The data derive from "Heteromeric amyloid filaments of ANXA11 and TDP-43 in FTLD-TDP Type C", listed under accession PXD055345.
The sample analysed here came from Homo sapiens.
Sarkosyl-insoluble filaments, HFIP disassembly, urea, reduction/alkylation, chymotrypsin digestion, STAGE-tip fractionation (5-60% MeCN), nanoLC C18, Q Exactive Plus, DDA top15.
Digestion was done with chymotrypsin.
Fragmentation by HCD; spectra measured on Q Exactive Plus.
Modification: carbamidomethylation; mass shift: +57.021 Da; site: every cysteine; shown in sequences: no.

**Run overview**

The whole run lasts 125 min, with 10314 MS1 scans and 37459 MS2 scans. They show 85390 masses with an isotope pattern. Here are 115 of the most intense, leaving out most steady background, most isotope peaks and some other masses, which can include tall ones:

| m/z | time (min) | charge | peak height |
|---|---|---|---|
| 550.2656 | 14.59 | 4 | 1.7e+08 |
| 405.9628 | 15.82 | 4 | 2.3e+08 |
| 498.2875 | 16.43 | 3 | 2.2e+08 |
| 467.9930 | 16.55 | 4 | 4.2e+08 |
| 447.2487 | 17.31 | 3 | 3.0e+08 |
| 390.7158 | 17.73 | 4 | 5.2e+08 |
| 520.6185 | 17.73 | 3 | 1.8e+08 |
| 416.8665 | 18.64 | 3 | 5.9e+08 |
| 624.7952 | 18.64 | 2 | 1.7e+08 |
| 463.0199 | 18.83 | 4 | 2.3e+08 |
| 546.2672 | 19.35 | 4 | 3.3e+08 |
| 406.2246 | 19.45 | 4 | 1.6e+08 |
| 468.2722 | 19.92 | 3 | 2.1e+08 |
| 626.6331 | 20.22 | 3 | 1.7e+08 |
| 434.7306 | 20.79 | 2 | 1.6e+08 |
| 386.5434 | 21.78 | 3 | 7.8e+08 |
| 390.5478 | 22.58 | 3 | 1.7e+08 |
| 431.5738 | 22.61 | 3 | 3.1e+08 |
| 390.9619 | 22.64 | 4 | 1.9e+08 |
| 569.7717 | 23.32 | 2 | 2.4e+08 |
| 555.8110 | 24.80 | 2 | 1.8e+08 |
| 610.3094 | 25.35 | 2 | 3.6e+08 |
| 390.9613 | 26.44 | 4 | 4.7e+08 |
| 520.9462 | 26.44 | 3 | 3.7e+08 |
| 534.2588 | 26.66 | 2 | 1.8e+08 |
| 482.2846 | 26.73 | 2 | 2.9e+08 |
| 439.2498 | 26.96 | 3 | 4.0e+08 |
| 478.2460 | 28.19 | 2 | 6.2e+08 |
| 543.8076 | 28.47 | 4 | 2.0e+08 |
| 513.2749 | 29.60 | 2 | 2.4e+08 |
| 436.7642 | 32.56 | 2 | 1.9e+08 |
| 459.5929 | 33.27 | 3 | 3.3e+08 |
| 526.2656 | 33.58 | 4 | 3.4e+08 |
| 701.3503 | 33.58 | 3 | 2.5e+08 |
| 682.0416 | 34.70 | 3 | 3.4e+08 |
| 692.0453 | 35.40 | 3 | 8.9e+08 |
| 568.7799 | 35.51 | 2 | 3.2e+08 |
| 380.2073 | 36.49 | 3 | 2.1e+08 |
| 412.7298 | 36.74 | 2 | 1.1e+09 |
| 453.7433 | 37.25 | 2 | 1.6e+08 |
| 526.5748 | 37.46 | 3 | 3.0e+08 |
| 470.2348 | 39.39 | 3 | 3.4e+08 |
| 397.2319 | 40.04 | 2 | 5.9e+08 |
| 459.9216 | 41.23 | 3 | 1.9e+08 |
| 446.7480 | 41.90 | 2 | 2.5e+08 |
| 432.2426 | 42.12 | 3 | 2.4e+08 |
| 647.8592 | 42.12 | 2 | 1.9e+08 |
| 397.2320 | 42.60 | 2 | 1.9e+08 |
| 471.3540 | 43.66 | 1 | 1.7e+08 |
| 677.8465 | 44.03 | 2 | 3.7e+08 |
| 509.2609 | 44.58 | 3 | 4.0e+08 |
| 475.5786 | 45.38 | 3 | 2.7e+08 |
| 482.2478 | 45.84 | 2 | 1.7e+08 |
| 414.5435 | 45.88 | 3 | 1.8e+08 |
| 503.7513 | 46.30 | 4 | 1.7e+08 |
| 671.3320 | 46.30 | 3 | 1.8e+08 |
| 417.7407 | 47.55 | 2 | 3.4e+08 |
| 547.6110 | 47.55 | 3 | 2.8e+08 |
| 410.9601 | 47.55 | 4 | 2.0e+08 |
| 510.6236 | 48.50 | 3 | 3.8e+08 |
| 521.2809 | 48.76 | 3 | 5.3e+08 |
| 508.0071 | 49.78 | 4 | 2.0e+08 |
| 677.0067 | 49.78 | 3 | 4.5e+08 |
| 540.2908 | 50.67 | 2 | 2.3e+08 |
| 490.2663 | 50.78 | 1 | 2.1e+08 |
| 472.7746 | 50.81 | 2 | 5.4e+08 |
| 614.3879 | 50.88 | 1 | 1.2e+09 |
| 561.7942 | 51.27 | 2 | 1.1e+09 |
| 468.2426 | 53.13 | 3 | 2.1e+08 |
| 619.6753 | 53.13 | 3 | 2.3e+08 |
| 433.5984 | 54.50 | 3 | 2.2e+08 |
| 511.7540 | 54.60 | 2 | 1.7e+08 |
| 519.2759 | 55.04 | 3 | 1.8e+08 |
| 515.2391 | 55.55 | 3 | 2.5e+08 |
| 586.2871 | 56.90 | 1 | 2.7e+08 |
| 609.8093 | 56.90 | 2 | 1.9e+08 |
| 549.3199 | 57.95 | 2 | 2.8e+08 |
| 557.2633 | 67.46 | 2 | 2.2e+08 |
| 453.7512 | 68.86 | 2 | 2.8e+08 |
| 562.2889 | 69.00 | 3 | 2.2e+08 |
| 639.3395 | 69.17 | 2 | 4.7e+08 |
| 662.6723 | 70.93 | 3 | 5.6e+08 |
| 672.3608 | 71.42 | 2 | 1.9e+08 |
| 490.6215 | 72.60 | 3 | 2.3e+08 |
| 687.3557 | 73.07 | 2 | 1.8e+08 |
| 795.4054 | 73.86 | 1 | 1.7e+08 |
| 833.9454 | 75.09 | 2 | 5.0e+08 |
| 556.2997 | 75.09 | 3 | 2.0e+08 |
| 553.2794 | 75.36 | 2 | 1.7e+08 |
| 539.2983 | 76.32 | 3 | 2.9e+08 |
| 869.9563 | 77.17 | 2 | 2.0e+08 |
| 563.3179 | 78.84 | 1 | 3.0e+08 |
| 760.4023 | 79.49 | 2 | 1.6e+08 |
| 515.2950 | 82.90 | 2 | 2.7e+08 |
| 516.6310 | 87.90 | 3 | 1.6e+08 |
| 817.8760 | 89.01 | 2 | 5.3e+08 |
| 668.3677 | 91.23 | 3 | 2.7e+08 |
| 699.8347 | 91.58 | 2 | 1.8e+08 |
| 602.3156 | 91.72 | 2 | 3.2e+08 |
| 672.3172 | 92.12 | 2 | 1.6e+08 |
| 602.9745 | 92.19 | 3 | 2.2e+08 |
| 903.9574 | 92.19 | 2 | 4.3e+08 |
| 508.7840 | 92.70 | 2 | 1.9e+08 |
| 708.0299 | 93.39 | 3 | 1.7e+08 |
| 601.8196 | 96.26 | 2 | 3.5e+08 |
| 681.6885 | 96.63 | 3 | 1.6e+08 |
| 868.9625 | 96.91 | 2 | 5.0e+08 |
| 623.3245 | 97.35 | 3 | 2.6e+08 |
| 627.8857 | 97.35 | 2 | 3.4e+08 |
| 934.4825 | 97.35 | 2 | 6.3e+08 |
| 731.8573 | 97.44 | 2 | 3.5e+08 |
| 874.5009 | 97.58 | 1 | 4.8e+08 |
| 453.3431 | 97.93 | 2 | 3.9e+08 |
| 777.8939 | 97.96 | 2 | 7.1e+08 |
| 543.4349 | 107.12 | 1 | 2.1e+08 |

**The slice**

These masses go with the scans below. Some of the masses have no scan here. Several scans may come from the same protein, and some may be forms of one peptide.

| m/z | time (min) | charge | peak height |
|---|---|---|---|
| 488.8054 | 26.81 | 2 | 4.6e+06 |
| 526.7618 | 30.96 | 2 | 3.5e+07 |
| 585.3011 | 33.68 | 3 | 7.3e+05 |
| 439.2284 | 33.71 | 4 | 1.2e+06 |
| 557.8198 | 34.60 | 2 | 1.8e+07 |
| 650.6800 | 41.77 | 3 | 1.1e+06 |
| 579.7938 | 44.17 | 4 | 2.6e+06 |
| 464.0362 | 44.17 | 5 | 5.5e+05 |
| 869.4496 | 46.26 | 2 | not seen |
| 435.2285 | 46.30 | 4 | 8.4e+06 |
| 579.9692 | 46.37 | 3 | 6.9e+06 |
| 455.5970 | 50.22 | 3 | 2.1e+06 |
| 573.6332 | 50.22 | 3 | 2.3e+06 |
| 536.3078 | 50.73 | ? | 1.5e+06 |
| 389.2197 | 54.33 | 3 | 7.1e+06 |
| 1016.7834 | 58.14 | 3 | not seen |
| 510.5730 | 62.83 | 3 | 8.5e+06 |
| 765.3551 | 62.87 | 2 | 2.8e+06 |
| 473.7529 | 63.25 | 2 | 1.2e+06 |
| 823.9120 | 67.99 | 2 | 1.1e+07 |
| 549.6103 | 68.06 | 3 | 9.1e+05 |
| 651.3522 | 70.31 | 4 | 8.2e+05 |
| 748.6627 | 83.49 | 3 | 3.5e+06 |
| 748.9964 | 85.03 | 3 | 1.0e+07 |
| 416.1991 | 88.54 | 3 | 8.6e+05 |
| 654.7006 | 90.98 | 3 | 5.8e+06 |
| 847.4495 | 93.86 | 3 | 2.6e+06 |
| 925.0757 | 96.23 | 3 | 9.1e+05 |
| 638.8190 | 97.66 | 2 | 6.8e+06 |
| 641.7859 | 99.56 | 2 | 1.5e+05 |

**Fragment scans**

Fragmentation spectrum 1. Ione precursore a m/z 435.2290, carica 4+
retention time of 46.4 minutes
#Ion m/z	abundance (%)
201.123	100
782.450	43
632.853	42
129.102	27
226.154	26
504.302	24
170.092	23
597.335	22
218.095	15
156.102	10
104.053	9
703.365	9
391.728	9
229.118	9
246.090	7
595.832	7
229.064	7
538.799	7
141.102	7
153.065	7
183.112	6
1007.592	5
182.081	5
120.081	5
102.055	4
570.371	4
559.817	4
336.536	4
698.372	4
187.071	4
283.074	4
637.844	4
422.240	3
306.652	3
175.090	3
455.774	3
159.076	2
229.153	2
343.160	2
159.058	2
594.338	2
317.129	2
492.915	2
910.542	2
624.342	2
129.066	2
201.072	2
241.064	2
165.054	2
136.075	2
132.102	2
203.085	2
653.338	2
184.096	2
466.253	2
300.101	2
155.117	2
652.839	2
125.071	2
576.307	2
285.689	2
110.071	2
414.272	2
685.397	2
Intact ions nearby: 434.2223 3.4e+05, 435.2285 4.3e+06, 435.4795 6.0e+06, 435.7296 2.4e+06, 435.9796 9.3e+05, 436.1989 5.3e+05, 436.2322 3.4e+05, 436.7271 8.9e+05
Possible identities: {"DINMAGEPKPDRPKGL": 0.99}
From: RNA-binding protein Raly (RALY, Q9UKM9)
Identified fragments:
102.06 imm(E)
104.05 imm(M)
129.07 internal AG
132.10 y1
159.08 internal GE-CO
175.09 internal MA-CO
187.07 internal GE
201.12 a2
203.09 internal MA
218.10 internal NM-CO
226.15 internal PK
229.12 b2
246.09 internal NM
285.69 y5(2+)
317.13 internal NMA
336.54 y9(3+)
343.16 b3
391.73 y7(2+)
414.27 y4
422.24 y12(3+)
455.77 y8(2+)
504.30 y9(2+)
559.82 y10-H2O(2+)
570.37 y5
594.34 internal PKPDR
597.34 y11(2+)
624.34 y12-NH3(2+)
632.85 y12(2+)
685.40 y6
698.37 y13(2+)
782.45 y7
910.54 y8
1007.59 y9

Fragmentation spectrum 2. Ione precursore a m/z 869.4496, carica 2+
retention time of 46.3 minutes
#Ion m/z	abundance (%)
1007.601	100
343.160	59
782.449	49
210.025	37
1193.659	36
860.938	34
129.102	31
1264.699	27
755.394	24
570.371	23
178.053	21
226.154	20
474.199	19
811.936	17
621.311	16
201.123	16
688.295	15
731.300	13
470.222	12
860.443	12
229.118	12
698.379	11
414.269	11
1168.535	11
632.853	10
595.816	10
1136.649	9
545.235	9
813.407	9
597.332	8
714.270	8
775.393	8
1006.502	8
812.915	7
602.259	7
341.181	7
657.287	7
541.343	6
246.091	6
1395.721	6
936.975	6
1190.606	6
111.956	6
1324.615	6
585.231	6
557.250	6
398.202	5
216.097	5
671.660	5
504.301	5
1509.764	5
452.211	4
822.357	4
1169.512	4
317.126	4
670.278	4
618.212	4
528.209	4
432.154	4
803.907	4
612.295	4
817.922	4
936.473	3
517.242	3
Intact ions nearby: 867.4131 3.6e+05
Same neutral mass as scan 1, in a different charge state and at about the same time. Shared peaks include scan 1's y4, y5, y7, y9, y9(2+), y11(2+), y12(2+) and y13(2+).
Possible identities: {"DINMAGEPKPDRPKGL": 0.99}
From: RNA-binding protein Raly (RALY, Q9UKM9)
Identified fragments:
201.12 a2
226.15 internal PK
229.12 b2
246.09 internal NM
317.13 internal NMA
341.18 internal KPD
343.16 b3
414.27 y4
474.20 b4
504.30 y9(2+)
517.24 a5
528.21 b5-NH3
545.24 b5
570.37 y5
585.23 b6-NH3
597.33 y11(2+)
602.26 b6
632.85 y12(2+)
698.38 y13(2+)
714.27 b7-NH3
731.30 b7
755.39 y14(2+)
775.39 b14(2+)
782.45 y7
803.91 b15(2+)
811.94 y15(2+)
860.44 precursor-H2O(2+)
860.94 precursor-NH3(2+)
1007.60 y9
1136.65 y10
1168.54 b11
1193.66 y11
1264.70 y12
1324.62 b12
1395.72 y13
1509.76 y14

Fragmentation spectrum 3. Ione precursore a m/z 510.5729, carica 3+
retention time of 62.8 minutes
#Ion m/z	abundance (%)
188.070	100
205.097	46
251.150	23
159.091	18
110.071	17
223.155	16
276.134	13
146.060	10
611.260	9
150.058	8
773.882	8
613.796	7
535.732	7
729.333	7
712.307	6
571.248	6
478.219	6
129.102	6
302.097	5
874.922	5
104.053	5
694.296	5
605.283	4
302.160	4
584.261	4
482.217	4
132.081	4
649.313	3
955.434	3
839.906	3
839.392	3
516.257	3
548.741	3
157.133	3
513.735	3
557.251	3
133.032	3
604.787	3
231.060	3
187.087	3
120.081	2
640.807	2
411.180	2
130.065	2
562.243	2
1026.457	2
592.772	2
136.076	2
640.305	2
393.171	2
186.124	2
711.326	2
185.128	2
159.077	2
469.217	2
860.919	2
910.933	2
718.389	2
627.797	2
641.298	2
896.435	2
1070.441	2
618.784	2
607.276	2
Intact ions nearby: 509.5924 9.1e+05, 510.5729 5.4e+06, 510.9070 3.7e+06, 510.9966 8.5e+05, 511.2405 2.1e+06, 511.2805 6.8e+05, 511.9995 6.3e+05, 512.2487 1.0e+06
Possible identities: {"HLCAETKDDALAW": 0.99}
From: Pleckstrin homology domain-containing family B member 1 (PLEKHB1, Q9UF11)
Identified fragments:
110.07 imm(H)
157.13 internal AL-CO
159.09 imm(W)
185.13 internal AL
187.09 y1-H2O
205.10 y1
223.16 a2
231.06 internal DD
251.15 b2
276.13 y2
302.10 internal DDA
393.17 b3-H2O
411.18 b3
469.22 b8-H2O(2+)
478.22 b8(2+)
482.22 b4
535.73 b9(2+)
562.24 b10-H2O(2+)
571.25 b10(2+)
611.26 b5
618.78 b11-H2O(2+)
627.80 b11(2+)
694.30 b6-H2O
712.31 b6
955.43 b8

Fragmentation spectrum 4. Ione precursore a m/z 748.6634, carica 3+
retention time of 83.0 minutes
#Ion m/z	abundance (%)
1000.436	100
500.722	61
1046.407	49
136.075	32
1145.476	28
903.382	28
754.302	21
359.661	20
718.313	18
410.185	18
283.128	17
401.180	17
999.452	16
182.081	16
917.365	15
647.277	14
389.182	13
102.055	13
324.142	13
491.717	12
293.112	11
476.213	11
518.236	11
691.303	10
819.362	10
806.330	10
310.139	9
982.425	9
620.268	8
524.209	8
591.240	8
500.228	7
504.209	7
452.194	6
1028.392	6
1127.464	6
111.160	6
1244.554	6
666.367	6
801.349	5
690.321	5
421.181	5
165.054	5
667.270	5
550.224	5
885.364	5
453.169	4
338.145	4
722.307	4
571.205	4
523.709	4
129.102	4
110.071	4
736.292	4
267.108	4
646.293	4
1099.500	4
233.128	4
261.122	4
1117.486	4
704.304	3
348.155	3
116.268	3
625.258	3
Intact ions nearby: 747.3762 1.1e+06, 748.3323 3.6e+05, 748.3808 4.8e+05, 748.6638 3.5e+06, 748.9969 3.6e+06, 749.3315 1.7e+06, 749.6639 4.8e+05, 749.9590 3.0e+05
Possible identities: {"SPYQDYYEVVPPN(+0.98)AHEATY": 0.99}
From: Pleckstrin homology domain-containing family B member 1 (PLEKHB1, Q9UF11)
Identified fragments:
102.06 imm(E)
110.07 imm(H)
136.08 imm(Y)
182.08 y1
233.13 internal PY-CO
261.12 internal PY
267.11 internal HE
283.13 y2
293.11 internal YE
310.14 internal PPN(+0.98)
338.15 internal AHE
348.16 b3
389.18 internal PYQ
421.18 internal PN(+0.98)AH
452.19 y8(2+)
453.17 internal N(+0.98)AHE
476.21 b4
491.72 y9-H2O(2+)
500.72 y9(2+)
504.21 internal PYQD
518.24 internal PPN(+0.98)AH
550.22 internal PN(+0.98)AHE
571.21 internal DYYE
591.24 b5
620.27 y5
647.28 internal PPN(+0.98)AHE
667.27 internal PYQDY
691.30 y6
736.29 b6-H2O
754.30 b6
806.33 y7
885.36 y8-H2O
903.38 y8
917.37 b7
982.43 y9-H2O
1000.44 y9
1028.39 b8-H2O
1046.41 b8
1099.50 y10
1117.49 a9
1127.46 b9-H2O
1145.48 b9
1244.55 b10

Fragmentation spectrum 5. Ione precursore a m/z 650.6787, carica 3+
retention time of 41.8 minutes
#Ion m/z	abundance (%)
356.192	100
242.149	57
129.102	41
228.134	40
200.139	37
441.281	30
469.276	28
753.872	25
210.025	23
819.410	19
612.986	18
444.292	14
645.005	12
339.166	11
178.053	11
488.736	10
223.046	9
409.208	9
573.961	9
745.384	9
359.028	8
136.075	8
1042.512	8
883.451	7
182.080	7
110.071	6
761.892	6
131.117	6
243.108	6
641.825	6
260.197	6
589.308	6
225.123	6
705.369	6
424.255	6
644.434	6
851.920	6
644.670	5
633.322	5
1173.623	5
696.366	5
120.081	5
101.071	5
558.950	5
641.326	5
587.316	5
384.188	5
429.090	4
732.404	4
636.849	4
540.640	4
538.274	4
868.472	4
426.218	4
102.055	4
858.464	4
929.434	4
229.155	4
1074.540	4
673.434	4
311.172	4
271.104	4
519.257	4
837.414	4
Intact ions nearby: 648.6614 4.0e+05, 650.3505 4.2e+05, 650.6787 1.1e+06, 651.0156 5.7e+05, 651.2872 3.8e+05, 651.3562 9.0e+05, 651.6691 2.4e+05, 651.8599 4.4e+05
Possible identities: {"SNERHARAAVLGEN(+0.98)GRVL": 0.90}
From: RNA-binding protein Raly (RALY, Q9UKM9)
Identified fragments:
102.06 imm(E)
110.07 imm(H)
339.17 b6-H2O(2+)
426.22 b7(2+)
444.29 y4
488.74 b9-NH3(2+)
538.27 b10-NH3(2+)
540.64 y15(3+)
644.67 precursor-H2O(3+)
645.01 precursor-NH3(3+)
696.37 b13(2+)
732.40 y14(2+)
745.38 y7
753.87 b14(2+)
851.92 b16-NH3(2+)
858.46 y8
1074.54 b10-H2O

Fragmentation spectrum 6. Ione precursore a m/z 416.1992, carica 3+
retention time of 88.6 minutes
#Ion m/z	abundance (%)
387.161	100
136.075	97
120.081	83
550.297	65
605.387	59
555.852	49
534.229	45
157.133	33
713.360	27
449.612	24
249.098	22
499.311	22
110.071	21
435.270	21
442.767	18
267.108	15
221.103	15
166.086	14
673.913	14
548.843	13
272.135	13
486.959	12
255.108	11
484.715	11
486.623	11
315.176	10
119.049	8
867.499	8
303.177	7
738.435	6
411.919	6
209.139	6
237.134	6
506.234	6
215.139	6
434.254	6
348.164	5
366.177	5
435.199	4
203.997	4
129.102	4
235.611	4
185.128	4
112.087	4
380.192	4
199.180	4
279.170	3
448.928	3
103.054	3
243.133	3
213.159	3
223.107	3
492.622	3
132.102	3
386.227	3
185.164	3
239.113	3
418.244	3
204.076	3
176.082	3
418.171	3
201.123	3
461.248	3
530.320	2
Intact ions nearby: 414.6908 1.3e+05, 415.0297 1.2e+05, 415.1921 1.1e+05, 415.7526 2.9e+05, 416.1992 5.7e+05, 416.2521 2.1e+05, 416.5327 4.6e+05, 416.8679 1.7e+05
Possible identities: {"RDDFYDRLF": 0.99}
From: RNA-binding protein Raly (RALY, Q9UKM9)
Identified fragments:
112.09 imm(R-NH3)
120.08 imm(F)
136.08 imm(Y)
166.09 y1
255.11 b2-NH3
272.14 b2
279.17 y2
387.16 b3
418.24 y3-NH3
435.20 internal YDR
435.27 y3
484.72 b7(2+)
506.23 a4
534.23 b4
550.30 y4
713.36 y5

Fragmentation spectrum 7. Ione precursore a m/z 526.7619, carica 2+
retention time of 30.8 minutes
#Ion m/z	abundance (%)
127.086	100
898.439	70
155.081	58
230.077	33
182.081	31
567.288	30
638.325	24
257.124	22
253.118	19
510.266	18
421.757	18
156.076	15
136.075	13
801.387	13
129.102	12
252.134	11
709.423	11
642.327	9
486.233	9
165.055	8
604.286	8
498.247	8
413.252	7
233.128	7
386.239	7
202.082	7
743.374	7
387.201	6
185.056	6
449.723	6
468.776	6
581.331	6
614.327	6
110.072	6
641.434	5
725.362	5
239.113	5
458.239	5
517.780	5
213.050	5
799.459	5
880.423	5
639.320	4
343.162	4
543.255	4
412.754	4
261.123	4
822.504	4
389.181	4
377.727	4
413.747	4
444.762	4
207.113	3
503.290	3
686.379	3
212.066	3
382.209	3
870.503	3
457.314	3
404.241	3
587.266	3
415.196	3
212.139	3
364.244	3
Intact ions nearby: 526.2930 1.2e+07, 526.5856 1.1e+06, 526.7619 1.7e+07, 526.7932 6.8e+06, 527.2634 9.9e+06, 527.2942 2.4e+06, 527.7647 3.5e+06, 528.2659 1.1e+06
Possible identities: {"GPPYAGPGVTH": 0.99}
From: Pleckstrin homology domain-containing family B member 1 (PLEKHB1, Q9UF11)
Identified fragments:
110.07 imm(H)
127.09 a2
136.08 imm(Y)
155.08 b2
156.08 y1
233.13 internal PY-CO
239.11 y2-H2O
252.13 b3
257.12 y2
261.12 internal PY
387.20 a4
389.18 internal PYAG
415.20 b4
449.72 y9(2+)
458.24 a5
486.23 b5
498.25 y10(2+)
510.27 y5
543.26 b6
567.29 y6
638.33 y7
801.39 y8
880.42 y9-H2O
898.44 y9

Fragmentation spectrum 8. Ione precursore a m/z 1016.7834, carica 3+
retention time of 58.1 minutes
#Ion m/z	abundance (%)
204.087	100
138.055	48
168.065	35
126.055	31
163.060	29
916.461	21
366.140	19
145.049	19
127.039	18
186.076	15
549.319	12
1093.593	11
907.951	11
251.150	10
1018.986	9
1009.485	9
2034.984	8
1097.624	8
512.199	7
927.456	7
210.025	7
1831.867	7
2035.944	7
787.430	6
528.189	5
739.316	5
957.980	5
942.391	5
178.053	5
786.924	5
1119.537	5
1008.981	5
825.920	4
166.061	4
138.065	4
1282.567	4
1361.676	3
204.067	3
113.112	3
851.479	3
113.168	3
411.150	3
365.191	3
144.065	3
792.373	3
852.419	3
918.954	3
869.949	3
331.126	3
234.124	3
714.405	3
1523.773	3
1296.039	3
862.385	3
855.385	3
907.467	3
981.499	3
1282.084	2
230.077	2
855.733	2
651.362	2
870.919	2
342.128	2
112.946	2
Possible identities: {"IHNTGKTVEINLTNDY with an N-glycan of about 1216 Da, composition not settled": 0.90}
From: Receptor-type tyrosine-protein phosphatase zeta (PTPRZ1, P23471)
Identified fragments:
138.06 HexNAc fragment oxonium
144.07 HexNAc fragment oxonium
168.07 HexNAc-2H2O oxonium
186.08 HexNAc-H2O oxonium
204.09 HexNAc oxonium
230.08 internal ND
251.15 b2
331.13 internal TND
365.19 b3
366.14 HexHexNAc oxonium
411.15 y3
512.20 y4
528.19 Hex2HexNAc oxonium
651.36 b6
739.32 y6
825.92 b15(2+)
851.48 b8
852.42 y7
916.46 Y0(2+)
1093.59 b10
1119.54 Y2(2+)
2034.98 Y1

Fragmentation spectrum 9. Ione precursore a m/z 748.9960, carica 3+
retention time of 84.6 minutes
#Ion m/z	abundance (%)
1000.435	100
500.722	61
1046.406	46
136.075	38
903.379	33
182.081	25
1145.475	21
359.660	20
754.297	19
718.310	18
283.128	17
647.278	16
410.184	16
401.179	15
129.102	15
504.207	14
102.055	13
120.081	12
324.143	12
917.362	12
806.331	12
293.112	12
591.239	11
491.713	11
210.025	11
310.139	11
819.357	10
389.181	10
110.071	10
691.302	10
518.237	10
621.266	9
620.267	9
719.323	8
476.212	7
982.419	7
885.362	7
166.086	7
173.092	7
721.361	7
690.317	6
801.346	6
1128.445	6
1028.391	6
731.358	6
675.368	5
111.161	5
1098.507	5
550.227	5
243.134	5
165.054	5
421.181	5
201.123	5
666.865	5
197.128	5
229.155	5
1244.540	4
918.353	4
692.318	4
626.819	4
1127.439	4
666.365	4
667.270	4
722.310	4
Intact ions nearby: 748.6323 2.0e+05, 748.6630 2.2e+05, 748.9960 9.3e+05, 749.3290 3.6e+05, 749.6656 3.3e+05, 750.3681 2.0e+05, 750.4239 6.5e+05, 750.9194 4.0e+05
Possible identities: {"SPYQDYYEVVPPN(+0.98)AHEATY at M+1": 0.90}
From: Pleckstrin homology domain-containing family B member 1 (PLEKHB1, Q9UF11)
Identified fragments:
102.06 imm(E)
110.07 imm(H)
136.08 imm(Y)
173.09 internal AT
182.08 y1
197.13 internal VP
283.13 y2
293.11 internal YE
310.14 internal PPN(+0.98)
389.18 internal PYQ
421.18 internal PN(+0.98)AH
476.21 b4
491.71 y9-H2O(2+)
500.72 y9(2+)
504.21 internal PYQD
518.24 internal PPN(+0.98)AH
550.23 internal PN(+0.98)AHE
591.24 b5
620.27 y5
621.27 y5 iso1
647.28 internal PPN(+0.98)AHE
667.27 internal PYQDY
691.30 y6
754.30 b6
806.33 y7
885.36 y8-H2O
903.38 y8
917.36 b7
982.42 y9-H2O
1000.44 y9
1028.39 b8-H2O
1046.41 b8
1128.45 b9-NH3
1145.48 b9
1244.54 b10

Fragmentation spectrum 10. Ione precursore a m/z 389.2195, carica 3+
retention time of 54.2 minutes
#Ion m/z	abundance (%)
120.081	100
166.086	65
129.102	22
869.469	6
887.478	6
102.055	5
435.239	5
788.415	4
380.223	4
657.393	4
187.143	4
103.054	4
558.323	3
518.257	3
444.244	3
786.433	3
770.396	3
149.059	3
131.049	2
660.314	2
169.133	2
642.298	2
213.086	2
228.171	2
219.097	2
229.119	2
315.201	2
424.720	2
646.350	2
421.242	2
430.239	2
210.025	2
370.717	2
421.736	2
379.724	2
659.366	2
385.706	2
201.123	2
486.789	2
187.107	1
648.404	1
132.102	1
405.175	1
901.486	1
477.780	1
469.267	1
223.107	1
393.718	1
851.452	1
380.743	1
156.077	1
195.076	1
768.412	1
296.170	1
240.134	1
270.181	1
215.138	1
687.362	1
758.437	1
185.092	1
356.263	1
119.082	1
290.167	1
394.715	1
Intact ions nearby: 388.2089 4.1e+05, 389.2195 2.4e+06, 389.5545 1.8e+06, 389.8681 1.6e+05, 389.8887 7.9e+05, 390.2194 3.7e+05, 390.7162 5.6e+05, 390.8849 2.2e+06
Possible identities: {"VKKSDVETIF": 0.98}
From: RNA-binding protein Raly (RALY, Q9UKM9)
Identified fragments:
102.06 imm(E)
120.08 imm(F)
166.09 y1
187.14 internal TI-CO
201.12 internal VE-CO
215.14 internal TI
228.17 b2
229.12 internal VE
356.26 b3
380.22 y3
393.72 b7(2+)
435.24 b8-H2O(2+)
444.24 b8(2+)
558.32 b5
657.39 b6
758.44 a7
768.41 b7-H2O
786.43 b7
869.47 b8-H2O
887.48 b8

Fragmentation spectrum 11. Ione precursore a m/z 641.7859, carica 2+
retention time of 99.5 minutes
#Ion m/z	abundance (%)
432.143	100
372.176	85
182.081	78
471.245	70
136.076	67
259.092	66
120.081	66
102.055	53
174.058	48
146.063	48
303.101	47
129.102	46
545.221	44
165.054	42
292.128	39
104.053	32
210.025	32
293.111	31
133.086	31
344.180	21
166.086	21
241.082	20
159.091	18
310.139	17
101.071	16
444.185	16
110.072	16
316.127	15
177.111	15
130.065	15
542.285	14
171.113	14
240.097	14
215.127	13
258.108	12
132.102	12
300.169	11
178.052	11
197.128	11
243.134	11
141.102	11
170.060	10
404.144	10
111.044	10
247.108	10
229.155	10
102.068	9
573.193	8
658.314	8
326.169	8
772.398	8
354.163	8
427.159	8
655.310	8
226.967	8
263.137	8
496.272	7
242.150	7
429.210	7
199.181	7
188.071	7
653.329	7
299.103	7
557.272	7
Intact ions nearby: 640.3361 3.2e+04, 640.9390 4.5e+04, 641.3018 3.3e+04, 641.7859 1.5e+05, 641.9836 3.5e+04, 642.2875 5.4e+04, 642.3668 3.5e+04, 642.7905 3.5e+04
Possible identities: {"(+42.01)-MEELIWEQY": 0.99}
From: Tight junction protein 2 (TJP2, Q9UDY2)
Identified fragments:
101.07 imm(Q)
102.06 imm(E)
104.05 imm(M)
136.08 imm(Y)
146.06 a1
159.09 imm(W)
174.06 b1
182.08 y1
292.13 y2-H2O
293.11 y2-NH3
303.10 b2
310.14 y2
354.16 internal EEL-H2O
372.18 internal EEL
404.14 a3
429.21 internal IWE
432.14 b3
444.19 internal WEQ
545.22 b4
557.27 internal IWEQ
658.31 b5

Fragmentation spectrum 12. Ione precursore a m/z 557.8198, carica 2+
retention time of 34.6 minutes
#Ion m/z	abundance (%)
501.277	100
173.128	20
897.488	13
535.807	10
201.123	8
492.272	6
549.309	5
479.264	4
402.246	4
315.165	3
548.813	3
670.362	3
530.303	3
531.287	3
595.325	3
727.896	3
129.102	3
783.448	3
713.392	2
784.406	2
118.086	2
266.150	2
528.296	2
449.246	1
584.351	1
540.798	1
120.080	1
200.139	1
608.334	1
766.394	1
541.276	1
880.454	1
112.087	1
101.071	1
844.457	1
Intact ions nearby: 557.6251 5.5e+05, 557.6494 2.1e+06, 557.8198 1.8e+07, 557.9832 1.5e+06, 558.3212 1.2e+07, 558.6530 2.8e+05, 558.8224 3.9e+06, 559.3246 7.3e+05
Possible identities: {"TVNLREGGRL": 0.99}
From: Pleckstrin homology domain-containing family B member 1 (PLEKHB1, Q9UF11)
Identified fragments:
112.09 imm(R-NH3)
173.13 a2
201.12 b2
266.15 y5(2+)
315.17 b3
402.25 y4
449.25 y8-NH3(2+)
492.27 b9(2+)
531.29 y5
548.81 precursor-H2O(2+)
549.31 precursor-NH3(2+)
584.35 b5
670.36 y6-NH3
713.39 b6
783.45 y7-NH3
897.49 y8-NH3

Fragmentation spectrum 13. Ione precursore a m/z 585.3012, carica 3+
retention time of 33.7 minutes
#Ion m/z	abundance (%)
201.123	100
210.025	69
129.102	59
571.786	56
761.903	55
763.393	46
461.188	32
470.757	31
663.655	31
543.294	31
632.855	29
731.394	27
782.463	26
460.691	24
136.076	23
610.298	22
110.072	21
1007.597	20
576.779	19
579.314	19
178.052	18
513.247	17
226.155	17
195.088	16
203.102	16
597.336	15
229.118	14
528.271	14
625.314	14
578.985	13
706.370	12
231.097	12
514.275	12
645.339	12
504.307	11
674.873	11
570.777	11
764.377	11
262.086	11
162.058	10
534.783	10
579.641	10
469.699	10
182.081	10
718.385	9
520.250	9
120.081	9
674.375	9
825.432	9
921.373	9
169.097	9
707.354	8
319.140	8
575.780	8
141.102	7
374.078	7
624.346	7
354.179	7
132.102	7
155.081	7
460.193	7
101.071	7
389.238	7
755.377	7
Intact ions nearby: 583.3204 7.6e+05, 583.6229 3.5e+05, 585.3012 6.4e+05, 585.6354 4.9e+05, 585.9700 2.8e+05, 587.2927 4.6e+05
Compared with scan 1, the neutral mass is about 15.99 Da heavier. Shared peaks include scan 1's b2, y1, y9, y9(2+), y11(2+) and y12(2+). Shifted by that mass, divided by the ion's charge: scan 1's y13(2+) to 706.37.
Possible identities: {"DINM(+15.99)AGEPKPDRPKGL": 0.90}
From: RNA-binding protein Raly (RALY, Q9UKM9)
Identified fragments:
132.10 y1
201.12 a2
229.12 b2
504.31 y9(2+)
597.34 y11(2+)
624.35 y12-NH3(2+)
632.86 y12(2+)
674.38 y13-CH4SO(2+)
674.87 y13-CH4SO(2+) iso1
706.37 y13(2+)
731.39 y14-CH4SO(2+)
763.39 y14(2+)
1007.60 y9

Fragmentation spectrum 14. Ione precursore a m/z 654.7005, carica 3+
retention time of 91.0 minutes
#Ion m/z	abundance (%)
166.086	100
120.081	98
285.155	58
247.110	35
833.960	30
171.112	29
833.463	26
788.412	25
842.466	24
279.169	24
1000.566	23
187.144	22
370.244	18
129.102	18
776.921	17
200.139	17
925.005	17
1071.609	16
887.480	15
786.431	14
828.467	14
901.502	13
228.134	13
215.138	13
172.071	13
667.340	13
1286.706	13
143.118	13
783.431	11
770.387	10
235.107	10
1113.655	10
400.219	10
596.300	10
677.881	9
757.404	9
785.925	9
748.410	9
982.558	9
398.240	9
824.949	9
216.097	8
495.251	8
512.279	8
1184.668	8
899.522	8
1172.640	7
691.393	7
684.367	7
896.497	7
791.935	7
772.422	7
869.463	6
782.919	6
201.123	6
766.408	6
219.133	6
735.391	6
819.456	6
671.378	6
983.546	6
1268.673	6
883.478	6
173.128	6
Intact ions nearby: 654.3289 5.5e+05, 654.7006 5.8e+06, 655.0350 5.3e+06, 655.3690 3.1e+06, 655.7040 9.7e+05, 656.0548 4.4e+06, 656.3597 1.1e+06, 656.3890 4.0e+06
Against scan 10, the neutral mass is about 796.44 Da heavier. Recurring here: scan 10's y1. Moved by the same mass, divided by the ion's charge: scan 10's b7(2+) to 791.94 (b15(2+) here), b8(2+) to 842.47 (b16(2+) here).
Possible identities: {"IGNLNTALVKKSDVETIF": 0.99}
From: RNA-binding protein Raly (RALY, Q9UKM9)
Identified fragments:
120.08 imm(F)
143.12 a2
166.09 y1
171.11 b2
172.07 internal GN
187.14 internal TI-CO
200.14 internal NL-CO
215.14 internal TI
216.10 internal NT
228.13 internal NL
279.17 y2
285.16 b3
370.24 a4
398.24 b4
400.22 internal LNTA
495.25 b5-NH3
512.28 b5
596.30 b6-NH3
667.34 b7-NH3
677.88 b13(2+)
684.37 b7
783.43 b15-NH3(2+)
791.94 b15(2+)
833.46 b16-H2O(2+)
833.96 b16-NH3(2+)
842.47 b16(2+)
887.48 y16-H2O(2+)
896.50 y16(2+)
925.01 y17(2+)

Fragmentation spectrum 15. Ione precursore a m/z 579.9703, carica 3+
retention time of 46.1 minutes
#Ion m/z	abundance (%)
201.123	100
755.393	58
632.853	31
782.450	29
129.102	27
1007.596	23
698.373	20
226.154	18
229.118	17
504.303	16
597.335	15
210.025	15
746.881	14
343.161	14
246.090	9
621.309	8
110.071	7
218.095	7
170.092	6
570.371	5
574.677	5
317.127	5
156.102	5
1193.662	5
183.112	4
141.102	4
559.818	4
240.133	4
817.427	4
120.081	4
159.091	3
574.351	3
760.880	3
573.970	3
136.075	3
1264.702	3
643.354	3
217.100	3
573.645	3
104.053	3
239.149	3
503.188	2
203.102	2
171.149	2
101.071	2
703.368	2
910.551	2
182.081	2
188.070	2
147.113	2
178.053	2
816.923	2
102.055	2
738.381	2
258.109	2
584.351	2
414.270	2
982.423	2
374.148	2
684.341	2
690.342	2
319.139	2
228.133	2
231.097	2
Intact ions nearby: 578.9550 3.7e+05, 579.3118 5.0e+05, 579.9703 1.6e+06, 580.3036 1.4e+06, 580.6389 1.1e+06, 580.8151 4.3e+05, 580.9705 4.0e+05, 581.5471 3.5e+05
The same neutral mass as scan 1, in a different charge state and at about the same time. Shared peaks include scan 1's y5, y7, y8, y9, y9(2+), y11(2+), y12(2+) and y13(2+).
Possible identities: {"DINMAGEPKPDRPKGL": 0.99}
From: RNA-binding protein Raly (RALY, Q9UKM9)
Identified fragments:
102.06 imm(E)
104.05 imm(M)
201.12 a2
218.10 internal NM-CO
226.15 internal PK
228.13 internal IN
229.12 b2
246.09 internal NM
258.11 internal AGE
317.13 internal NMA
343.16 b3
374.15 internal NMAG
414.27 y4
504.30 y9(2+)
559.82 y10-H2O(2+)
570.37 y5
573.97 precursor-H2O(3+)
597.34 y11(2+)
632.85 y12(2+)
698.37 y13(2+)
746.88 y14-NH3(2+)
755.39 y14(2+)
782.45 y7
910.55 y8
1007.60 y9
1193.66 y11
1264.70 y12

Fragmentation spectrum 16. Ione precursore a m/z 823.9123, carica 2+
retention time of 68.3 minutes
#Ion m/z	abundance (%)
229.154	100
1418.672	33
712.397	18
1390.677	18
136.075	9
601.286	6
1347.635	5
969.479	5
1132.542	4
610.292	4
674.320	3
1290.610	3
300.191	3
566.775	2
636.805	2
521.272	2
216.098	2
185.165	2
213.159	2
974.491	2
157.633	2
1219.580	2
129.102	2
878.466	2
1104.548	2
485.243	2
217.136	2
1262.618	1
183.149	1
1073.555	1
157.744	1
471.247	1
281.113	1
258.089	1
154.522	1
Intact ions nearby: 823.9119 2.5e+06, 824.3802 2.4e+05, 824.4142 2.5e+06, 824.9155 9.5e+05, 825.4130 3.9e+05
Possible identities: {"VIVREDPCYSAGAPL": 0.99}
From: Pleckstrin homology domain-containing family B member 1 (PLEKHB1, Q9UF11)
Identified fragments:
136.08 imm(Y)
185.17 a2
213.16 b2
216.10 internal SAG
229.15 y2
258.09 internal PC
300.19 y3
485.24 b8(2+)
566.78 b9(2+)
601.29 b10-H2O(2+)
610.29 b10(2+)
636.81 b11-H2O(2+)
674.32 b12(2+)
712.40 b6
969.48 b8
1104.55 a9
1132.54 b9
1219.58 b10
1262.62 a11
1290.61 b11
1347.64 b12
1390.68 a13
1418.67 b13

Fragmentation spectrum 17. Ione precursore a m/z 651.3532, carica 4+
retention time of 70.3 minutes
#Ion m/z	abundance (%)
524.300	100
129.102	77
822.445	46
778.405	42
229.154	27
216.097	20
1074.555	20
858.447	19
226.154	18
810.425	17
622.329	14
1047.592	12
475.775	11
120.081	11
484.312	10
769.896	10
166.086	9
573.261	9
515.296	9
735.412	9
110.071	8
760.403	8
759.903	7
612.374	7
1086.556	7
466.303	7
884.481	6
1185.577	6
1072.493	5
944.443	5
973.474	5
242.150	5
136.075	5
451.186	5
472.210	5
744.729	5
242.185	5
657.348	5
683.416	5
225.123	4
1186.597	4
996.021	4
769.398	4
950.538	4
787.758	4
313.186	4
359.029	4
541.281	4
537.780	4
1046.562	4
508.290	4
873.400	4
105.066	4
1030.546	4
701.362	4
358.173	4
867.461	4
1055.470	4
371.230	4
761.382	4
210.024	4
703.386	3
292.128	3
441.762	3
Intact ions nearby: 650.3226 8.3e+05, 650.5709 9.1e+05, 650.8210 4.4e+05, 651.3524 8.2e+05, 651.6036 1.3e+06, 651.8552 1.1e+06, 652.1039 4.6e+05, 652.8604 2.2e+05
Possible identities: {"(+42.01)-SLKLQASNVTNKNDPKSINSRVF": 0.99}
From: RNA-binding protein Raly (RALY, Q9UKM9)
Identified fragments:
120.08 imm(F)
166.09 y1
216.10 internal TN
225.12 b2-H2O
226.15 internal PK
242.15 internal LQ
242.19 internal LK
313.19 internal LQA
358.17 internal KND
371.23 b3
466.30 b4-H2O
472.21 internal NKND
475.78 y8(2+)
484.31 b4
508.29 y4
515.30 y9-H2O(2+)
524.30 y9(2+)
612.37 b5
622.33 y5
735.41 y6
744.73 y20(3+)
759.90 y13(2+)
760.40 y13(2+) iso1
769.40 b14-H2O(2+)
769.90 b14-NH3(2+)
778.41 b14(2+)
810.43 y14(2+)
822.45 y7
867.46 b8-NH3
884.48 b8
950.54 y8
996.02 y18(2+)
1047.59 y9

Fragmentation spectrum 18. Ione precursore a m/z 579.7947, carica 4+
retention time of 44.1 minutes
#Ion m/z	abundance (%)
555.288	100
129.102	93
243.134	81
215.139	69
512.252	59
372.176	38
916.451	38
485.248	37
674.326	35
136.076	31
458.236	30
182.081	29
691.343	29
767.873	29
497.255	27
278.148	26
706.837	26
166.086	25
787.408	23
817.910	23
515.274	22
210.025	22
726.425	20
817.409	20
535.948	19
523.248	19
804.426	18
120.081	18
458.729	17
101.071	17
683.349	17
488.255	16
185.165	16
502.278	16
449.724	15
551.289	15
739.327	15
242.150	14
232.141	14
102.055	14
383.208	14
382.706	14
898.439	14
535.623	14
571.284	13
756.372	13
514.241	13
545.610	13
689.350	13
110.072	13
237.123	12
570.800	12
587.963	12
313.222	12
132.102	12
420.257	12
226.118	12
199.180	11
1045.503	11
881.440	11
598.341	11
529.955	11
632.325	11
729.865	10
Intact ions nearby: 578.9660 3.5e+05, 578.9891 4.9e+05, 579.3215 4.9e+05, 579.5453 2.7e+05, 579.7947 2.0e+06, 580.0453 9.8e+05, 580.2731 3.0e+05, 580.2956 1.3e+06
Possible identities: {"NVRDIKIGPECHDVQPPEGR": 0.90}
From: Pleckstrin homology domain-containing family B member 1 (PLEKHB1, Q9UF11)
Identified fragments:
101.07 imm(Q)
102.06 imm(E)
110.07 imm(H)
232.14 y2
278.15 y5(2+)
382.71 y7-H2O(2+)
420.26 b7(2+)
458.24 y4
485.25 b4
512.25 b13(3+)
555.29 y5
587.96 b15(3+)
683.35 y6
726.43 b6
739.33 y13(2+)
767.87 b13(2+)
817.41 b14(2+)
817.91 b14(2+) iso1
881.44 b15(2+)
916.45 y16(2+)

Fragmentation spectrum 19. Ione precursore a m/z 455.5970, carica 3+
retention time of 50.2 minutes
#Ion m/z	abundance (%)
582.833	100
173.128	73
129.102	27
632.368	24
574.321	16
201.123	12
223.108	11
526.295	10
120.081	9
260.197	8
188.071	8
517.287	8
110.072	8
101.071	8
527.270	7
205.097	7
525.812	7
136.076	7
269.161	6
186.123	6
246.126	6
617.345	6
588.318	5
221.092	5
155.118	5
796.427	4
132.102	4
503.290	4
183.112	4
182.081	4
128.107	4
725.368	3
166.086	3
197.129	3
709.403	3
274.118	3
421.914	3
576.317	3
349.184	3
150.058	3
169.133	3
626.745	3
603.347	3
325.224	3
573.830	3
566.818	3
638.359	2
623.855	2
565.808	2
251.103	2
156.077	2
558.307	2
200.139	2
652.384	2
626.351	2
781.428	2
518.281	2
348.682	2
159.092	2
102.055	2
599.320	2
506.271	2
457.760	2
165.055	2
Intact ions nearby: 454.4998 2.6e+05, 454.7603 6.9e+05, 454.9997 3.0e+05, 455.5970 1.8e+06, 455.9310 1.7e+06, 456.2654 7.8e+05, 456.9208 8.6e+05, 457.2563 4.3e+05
Compared with scan 12, this peptide measures about 250.14 Da heavier. Shared peaks include scan 12's b2. Moved by the same mass, divided by the ion's charge: scan 12's b9(2+) to 617.35 (b11(2+) here), y4 to 652.38 (y6 here), y5 to 781.43 (y7 here).
Possible identities: {"TVNLREGGRLHL": 0.99}
From: Pleckstrin homology domain-containing family B member 1 (PLEKHB1, Q9UF11)
Identified fragments:
102.06 imm(E)
110.07 imm(H)
132.10 y1
173.13 a2
183.11 b2-H2O
201.12 b2
269.16 y2
421.91 y11(3+)
525.81 y9(2+)
573.83 y10-H2O(2+)
574.32 y10-NH3(2+)
582.83 y10(2+)
617.35 b11(2+)
623.86 y11-NH3(2+)
632.37 y11(2+)
652.38 y6
781.43 y7

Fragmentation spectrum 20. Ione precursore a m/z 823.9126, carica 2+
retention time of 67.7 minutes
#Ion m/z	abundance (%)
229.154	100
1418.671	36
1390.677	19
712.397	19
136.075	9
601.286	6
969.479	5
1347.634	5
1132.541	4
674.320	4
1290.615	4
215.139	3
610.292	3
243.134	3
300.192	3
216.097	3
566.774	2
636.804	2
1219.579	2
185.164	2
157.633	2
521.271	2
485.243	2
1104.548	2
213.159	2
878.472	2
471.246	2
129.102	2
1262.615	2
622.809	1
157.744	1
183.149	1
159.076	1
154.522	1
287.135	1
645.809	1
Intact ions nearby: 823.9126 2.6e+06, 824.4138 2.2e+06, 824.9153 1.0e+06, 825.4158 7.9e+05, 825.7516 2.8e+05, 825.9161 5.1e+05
The same precursor as scan 16. The peaks in common include scan 16's b10, b10(2+), b11, b12, b12(2+), b13, y2 and y3.
Possible identities: {"VIVREDPCYSAGAPL": 0.99}
From: Pleckstrin homology domain-containing family B member 1 (PLEKHB1, Q9UF11)
Identified fragments:
136.08 imm(Y)
159.08 internal SA
185.16 a2
213.16 b2
216.10 internal SAG
229.15 y2
287.14 internal SAGA
300.19 y3
485.24 b8(2+)
566.77 b9(2+)
601.29 b10-H2O(2+)
610.29 b10(2+)
636.80 b11-H2O(2+)
645.81 b11(2+)
674.32 b12(2+)
712.40 b6
969.48 b8
1104.55 a9
1132.54 b9
1219.58 b10
1262.62 a11
1290.62 b11
1347.63 b12
1390.68 a13
1418.67 b13

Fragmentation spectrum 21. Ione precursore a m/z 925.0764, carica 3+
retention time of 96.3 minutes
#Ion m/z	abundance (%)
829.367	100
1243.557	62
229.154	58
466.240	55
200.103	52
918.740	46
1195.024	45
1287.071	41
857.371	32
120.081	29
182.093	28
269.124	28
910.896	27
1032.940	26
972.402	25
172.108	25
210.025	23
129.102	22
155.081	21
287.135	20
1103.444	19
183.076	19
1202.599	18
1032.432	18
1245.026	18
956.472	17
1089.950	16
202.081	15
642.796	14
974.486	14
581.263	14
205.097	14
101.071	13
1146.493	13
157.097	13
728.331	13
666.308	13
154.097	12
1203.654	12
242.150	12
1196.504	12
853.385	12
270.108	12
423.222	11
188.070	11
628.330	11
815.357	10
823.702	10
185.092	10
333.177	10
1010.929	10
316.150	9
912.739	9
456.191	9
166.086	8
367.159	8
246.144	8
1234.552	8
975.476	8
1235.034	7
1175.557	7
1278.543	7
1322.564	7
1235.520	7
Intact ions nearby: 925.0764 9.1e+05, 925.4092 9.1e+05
Possible identities: {"QASPPLDQDDRAFEVMDEFDGRSF at M+1": 0.99}
From: Tight junction protein 2 (TJP2, Q9UDY2)
Identified fragments:
101.07 a1
120.08 imm(F)
157.10 internal SP-CO
166.09 y1
172.11 a2
182.09 b2-H2O
183.08 b2-NH3
185.09 internal SP
200.10 b2
269.12 b3-H2O
270.11 b3-NH3
287.14 b3
367.16 b4-NH3
423.22 internal PPLD
466.24 y4
581.26 y5
666.31 internal PPLDQD
728.33 y6
829.37 y21(3+)
853.39 y14(2+)
857.37 y7
910.90 y15(2+)
918.74 precursor-H2O(3+)
972.40 y8
1032.43 y17(2+)
1032.94 y17(2+) iso1
1089.95 y18(2+)
1103.44 y9
1146.49 y19(2+)
1195.02 y20(2+)
1234.55 y21-H2O(2+)
1235.03 y21-NH3(2+)
1243.56 y21(2+)
1278.54 y22-NH3(2+)
1287.07 y22(2+)
1322.56 y23(2+)

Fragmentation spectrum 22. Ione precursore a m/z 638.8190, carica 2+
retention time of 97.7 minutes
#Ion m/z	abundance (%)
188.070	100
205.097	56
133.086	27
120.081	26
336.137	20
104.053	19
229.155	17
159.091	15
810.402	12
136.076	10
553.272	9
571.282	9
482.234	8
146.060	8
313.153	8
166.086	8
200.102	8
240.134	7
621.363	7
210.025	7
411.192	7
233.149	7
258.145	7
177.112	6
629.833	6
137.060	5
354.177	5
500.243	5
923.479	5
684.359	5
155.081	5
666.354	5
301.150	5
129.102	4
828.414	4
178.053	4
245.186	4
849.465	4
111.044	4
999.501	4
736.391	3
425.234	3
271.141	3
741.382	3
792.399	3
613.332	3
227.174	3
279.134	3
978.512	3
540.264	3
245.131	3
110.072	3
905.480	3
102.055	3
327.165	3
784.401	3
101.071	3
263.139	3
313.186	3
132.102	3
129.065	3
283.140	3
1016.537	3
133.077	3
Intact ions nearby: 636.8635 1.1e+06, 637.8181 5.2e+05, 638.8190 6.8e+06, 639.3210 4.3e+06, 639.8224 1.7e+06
Possible identities: {"AGAATGAALGSLMW": 0.99}
From: Pleckstrin homology domain-containing family B member 1 (PLEKHB1, Q9UF11)
Identified fragments:
101.07 a2
104.05 imm(M)
129.07 b2
159.09 imm(W)
200.10 b3
205.10 y1
240.13 internal LGS-H2O
258.15 internal LGS
271.14 b4
301.15 internal GAAT
313.19 internal GAAL
336.14 y2
354.18 b5-H2O
411.19 b6-H2O
482.23 b7-H2O
500.24 b7
553.27 b8-H2O
571.28 b8
666.35 b9-H2O
684.36 b9
741.38 b10
810.40 b11-H2O
828.41 b11
923.48 b12-H2O

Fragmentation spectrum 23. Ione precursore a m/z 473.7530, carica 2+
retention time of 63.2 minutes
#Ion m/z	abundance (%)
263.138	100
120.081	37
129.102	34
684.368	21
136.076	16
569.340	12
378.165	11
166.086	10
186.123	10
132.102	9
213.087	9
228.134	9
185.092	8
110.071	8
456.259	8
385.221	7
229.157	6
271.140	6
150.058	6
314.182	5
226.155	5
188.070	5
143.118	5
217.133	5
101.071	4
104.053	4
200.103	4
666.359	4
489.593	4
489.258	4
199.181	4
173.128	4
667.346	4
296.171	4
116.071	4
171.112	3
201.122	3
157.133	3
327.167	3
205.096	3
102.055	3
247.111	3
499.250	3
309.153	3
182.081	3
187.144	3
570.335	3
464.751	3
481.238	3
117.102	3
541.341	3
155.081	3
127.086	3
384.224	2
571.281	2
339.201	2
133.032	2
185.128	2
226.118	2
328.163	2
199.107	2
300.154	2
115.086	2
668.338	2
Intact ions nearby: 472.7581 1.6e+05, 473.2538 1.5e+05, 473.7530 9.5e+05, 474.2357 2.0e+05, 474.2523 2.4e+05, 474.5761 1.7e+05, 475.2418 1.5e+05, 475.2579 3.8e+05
Possible identities: {"GKQAALDPF": 0.98}
From: Receptor-type tyrosine-protein phosphatase zeta (PTPRZ1, P23471)
Identified fragments:
101.07 imm(Q)
120.08 imm(F)
157.13 internal AL-CO
166.09 y1
185.09 internal DP-CO
185.13 internal AL
186.12 b2
200.10 internal QA
213.09 internal DP
263.14 y2
271.14 internal QAA
296.17 b3-H2O
300.15 internal ALD
314.18 b3
378.17 y3
384.22 internal QAAL
385.22 b4
456.26 b5
464.75 precursor-H2O(2+)
541.34 a6
569.34 b6
666.36 b7-H2O
667.35 b7-NH3
684.37 b7

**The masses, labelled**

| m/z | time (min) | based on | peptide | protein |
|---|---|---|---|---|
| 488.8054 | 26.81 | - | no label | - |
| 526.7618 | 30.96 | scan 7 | GPPYAGPGVTH | PLEKHB1 |
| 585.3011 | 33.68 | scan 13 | DINM(+15.99)AGEPKPDRPKGL | RALY |
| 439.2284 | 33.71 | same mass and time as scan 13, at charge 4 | DINM(+15.99)AGEPKPDRPKGL | RALY |
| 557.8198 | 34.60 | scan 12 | TVNLREGGRL | PLEKHB1 |
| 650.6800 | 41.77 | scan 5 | SNERHARAAVLGEN(+0.98)GRVL | RALY |
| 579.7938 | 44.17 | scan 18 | NVRDIKIGPECHDVQPPEGR | PLEKHB1 |
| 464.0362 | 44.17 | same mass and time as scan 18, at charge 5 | NVRDIKIGPECHDVQPPEGR | PLEKHB1 |
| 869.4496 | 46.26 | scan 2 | DINMAGEPKPDRPKGL | RALY |
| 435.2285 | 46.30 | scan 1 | DINMAGEPKPDRPKGL | RALY |
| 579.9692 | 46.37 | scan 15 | DINMAGEPKPDRPKGL | RALY |
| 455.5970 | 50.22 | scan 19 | TVNLREGGRLHL | PLEKHB1 |
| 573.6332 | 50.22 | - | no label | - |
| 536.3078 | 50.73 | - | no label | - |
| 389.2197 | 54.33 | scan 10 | VKKSDVETIF | RALY |
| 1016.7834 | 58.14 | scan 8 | IHNTGKTVEINLTNDY plus an N-glycan near 1216 Da; its composition is open | PTPRZ1 |
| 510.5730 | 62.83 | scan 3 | HLCAETKDDALAW | PLEKHB1 |
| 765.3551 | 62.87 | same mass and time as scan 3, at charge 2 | HLCAETKDDALAW | PLEKHB1 |
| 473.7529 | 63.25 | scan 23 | GKQAALDPF | PTPRZ1 |
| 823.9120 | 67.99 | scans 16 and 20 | VIVREDPCYSAGAPL | PLEKHB1 |
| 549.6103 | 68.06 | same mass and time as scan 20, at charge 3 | VIVREDPCYSAGAPL | PLEKHB1 |
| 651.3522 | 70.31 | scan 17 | (+42.01)-SLKLQASNVTNKNDPKSINSRVF | RALY |
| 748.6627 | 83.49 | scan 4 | SPYQDYYEVVPPN(+0.98)AHEATY | PLEKHB1 |
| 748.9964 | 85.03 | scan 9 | SPYQDYYEVVPPN(+0.98)AHEATY at M+1 | PLEKHB1 |
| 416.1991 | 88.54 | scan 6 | RDDFYDRLF | RALY |
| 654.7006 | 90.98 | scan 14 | IGNLNTALVKKSDVETIF | RALY |
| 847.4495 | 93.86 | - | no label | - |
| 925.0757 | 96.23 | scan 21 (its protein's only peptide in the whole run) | QASPPLDQDDRAFEVMDEFDGRSF at M+1 | TJP2 (rests on one peptide) |
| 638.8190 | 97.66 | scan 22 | AGAATGAALGSLMW | PLEKHB1 |
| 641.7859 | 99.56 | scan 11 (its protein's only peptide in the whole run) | (+42.01)-MEELIWEQY | TJP2 (rests on one peptide) |

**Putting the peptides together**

- Scans 1, 2, 5, 6, 10, 13, 14, 15 and 17: 6 peptides of RNA-binding protein Raly (RALY, Q9UKM9). These scans cover residues 2-42, 63-80, 86-101 and 120-128 of its 306 residues.
- Scans 3, 4, 7, 9, 12, 16, 18, 19, 20 and 22: 8 peptides of Pleckstrin homology domain-containing family B member 1 (PLEKHB1, Q9UF11). These scans cover residues 71-90, 97-119, 170-188, 194-219 and 225-238 of its 243 residues.
- Scans 8 and 23: 2 peptides of Receptor-type tyrosine-protein phosphatase zeta (PTPRZ1, P23471). These scans cover residues 95-110 and 207-215 of its 2315 residues.
- Scans 11 and 21: 2 peptides of Tight junction protein 2 (TJP2, Q9UDY2). These scans cover residues 24-32 and 128-151 of its 1190 residues.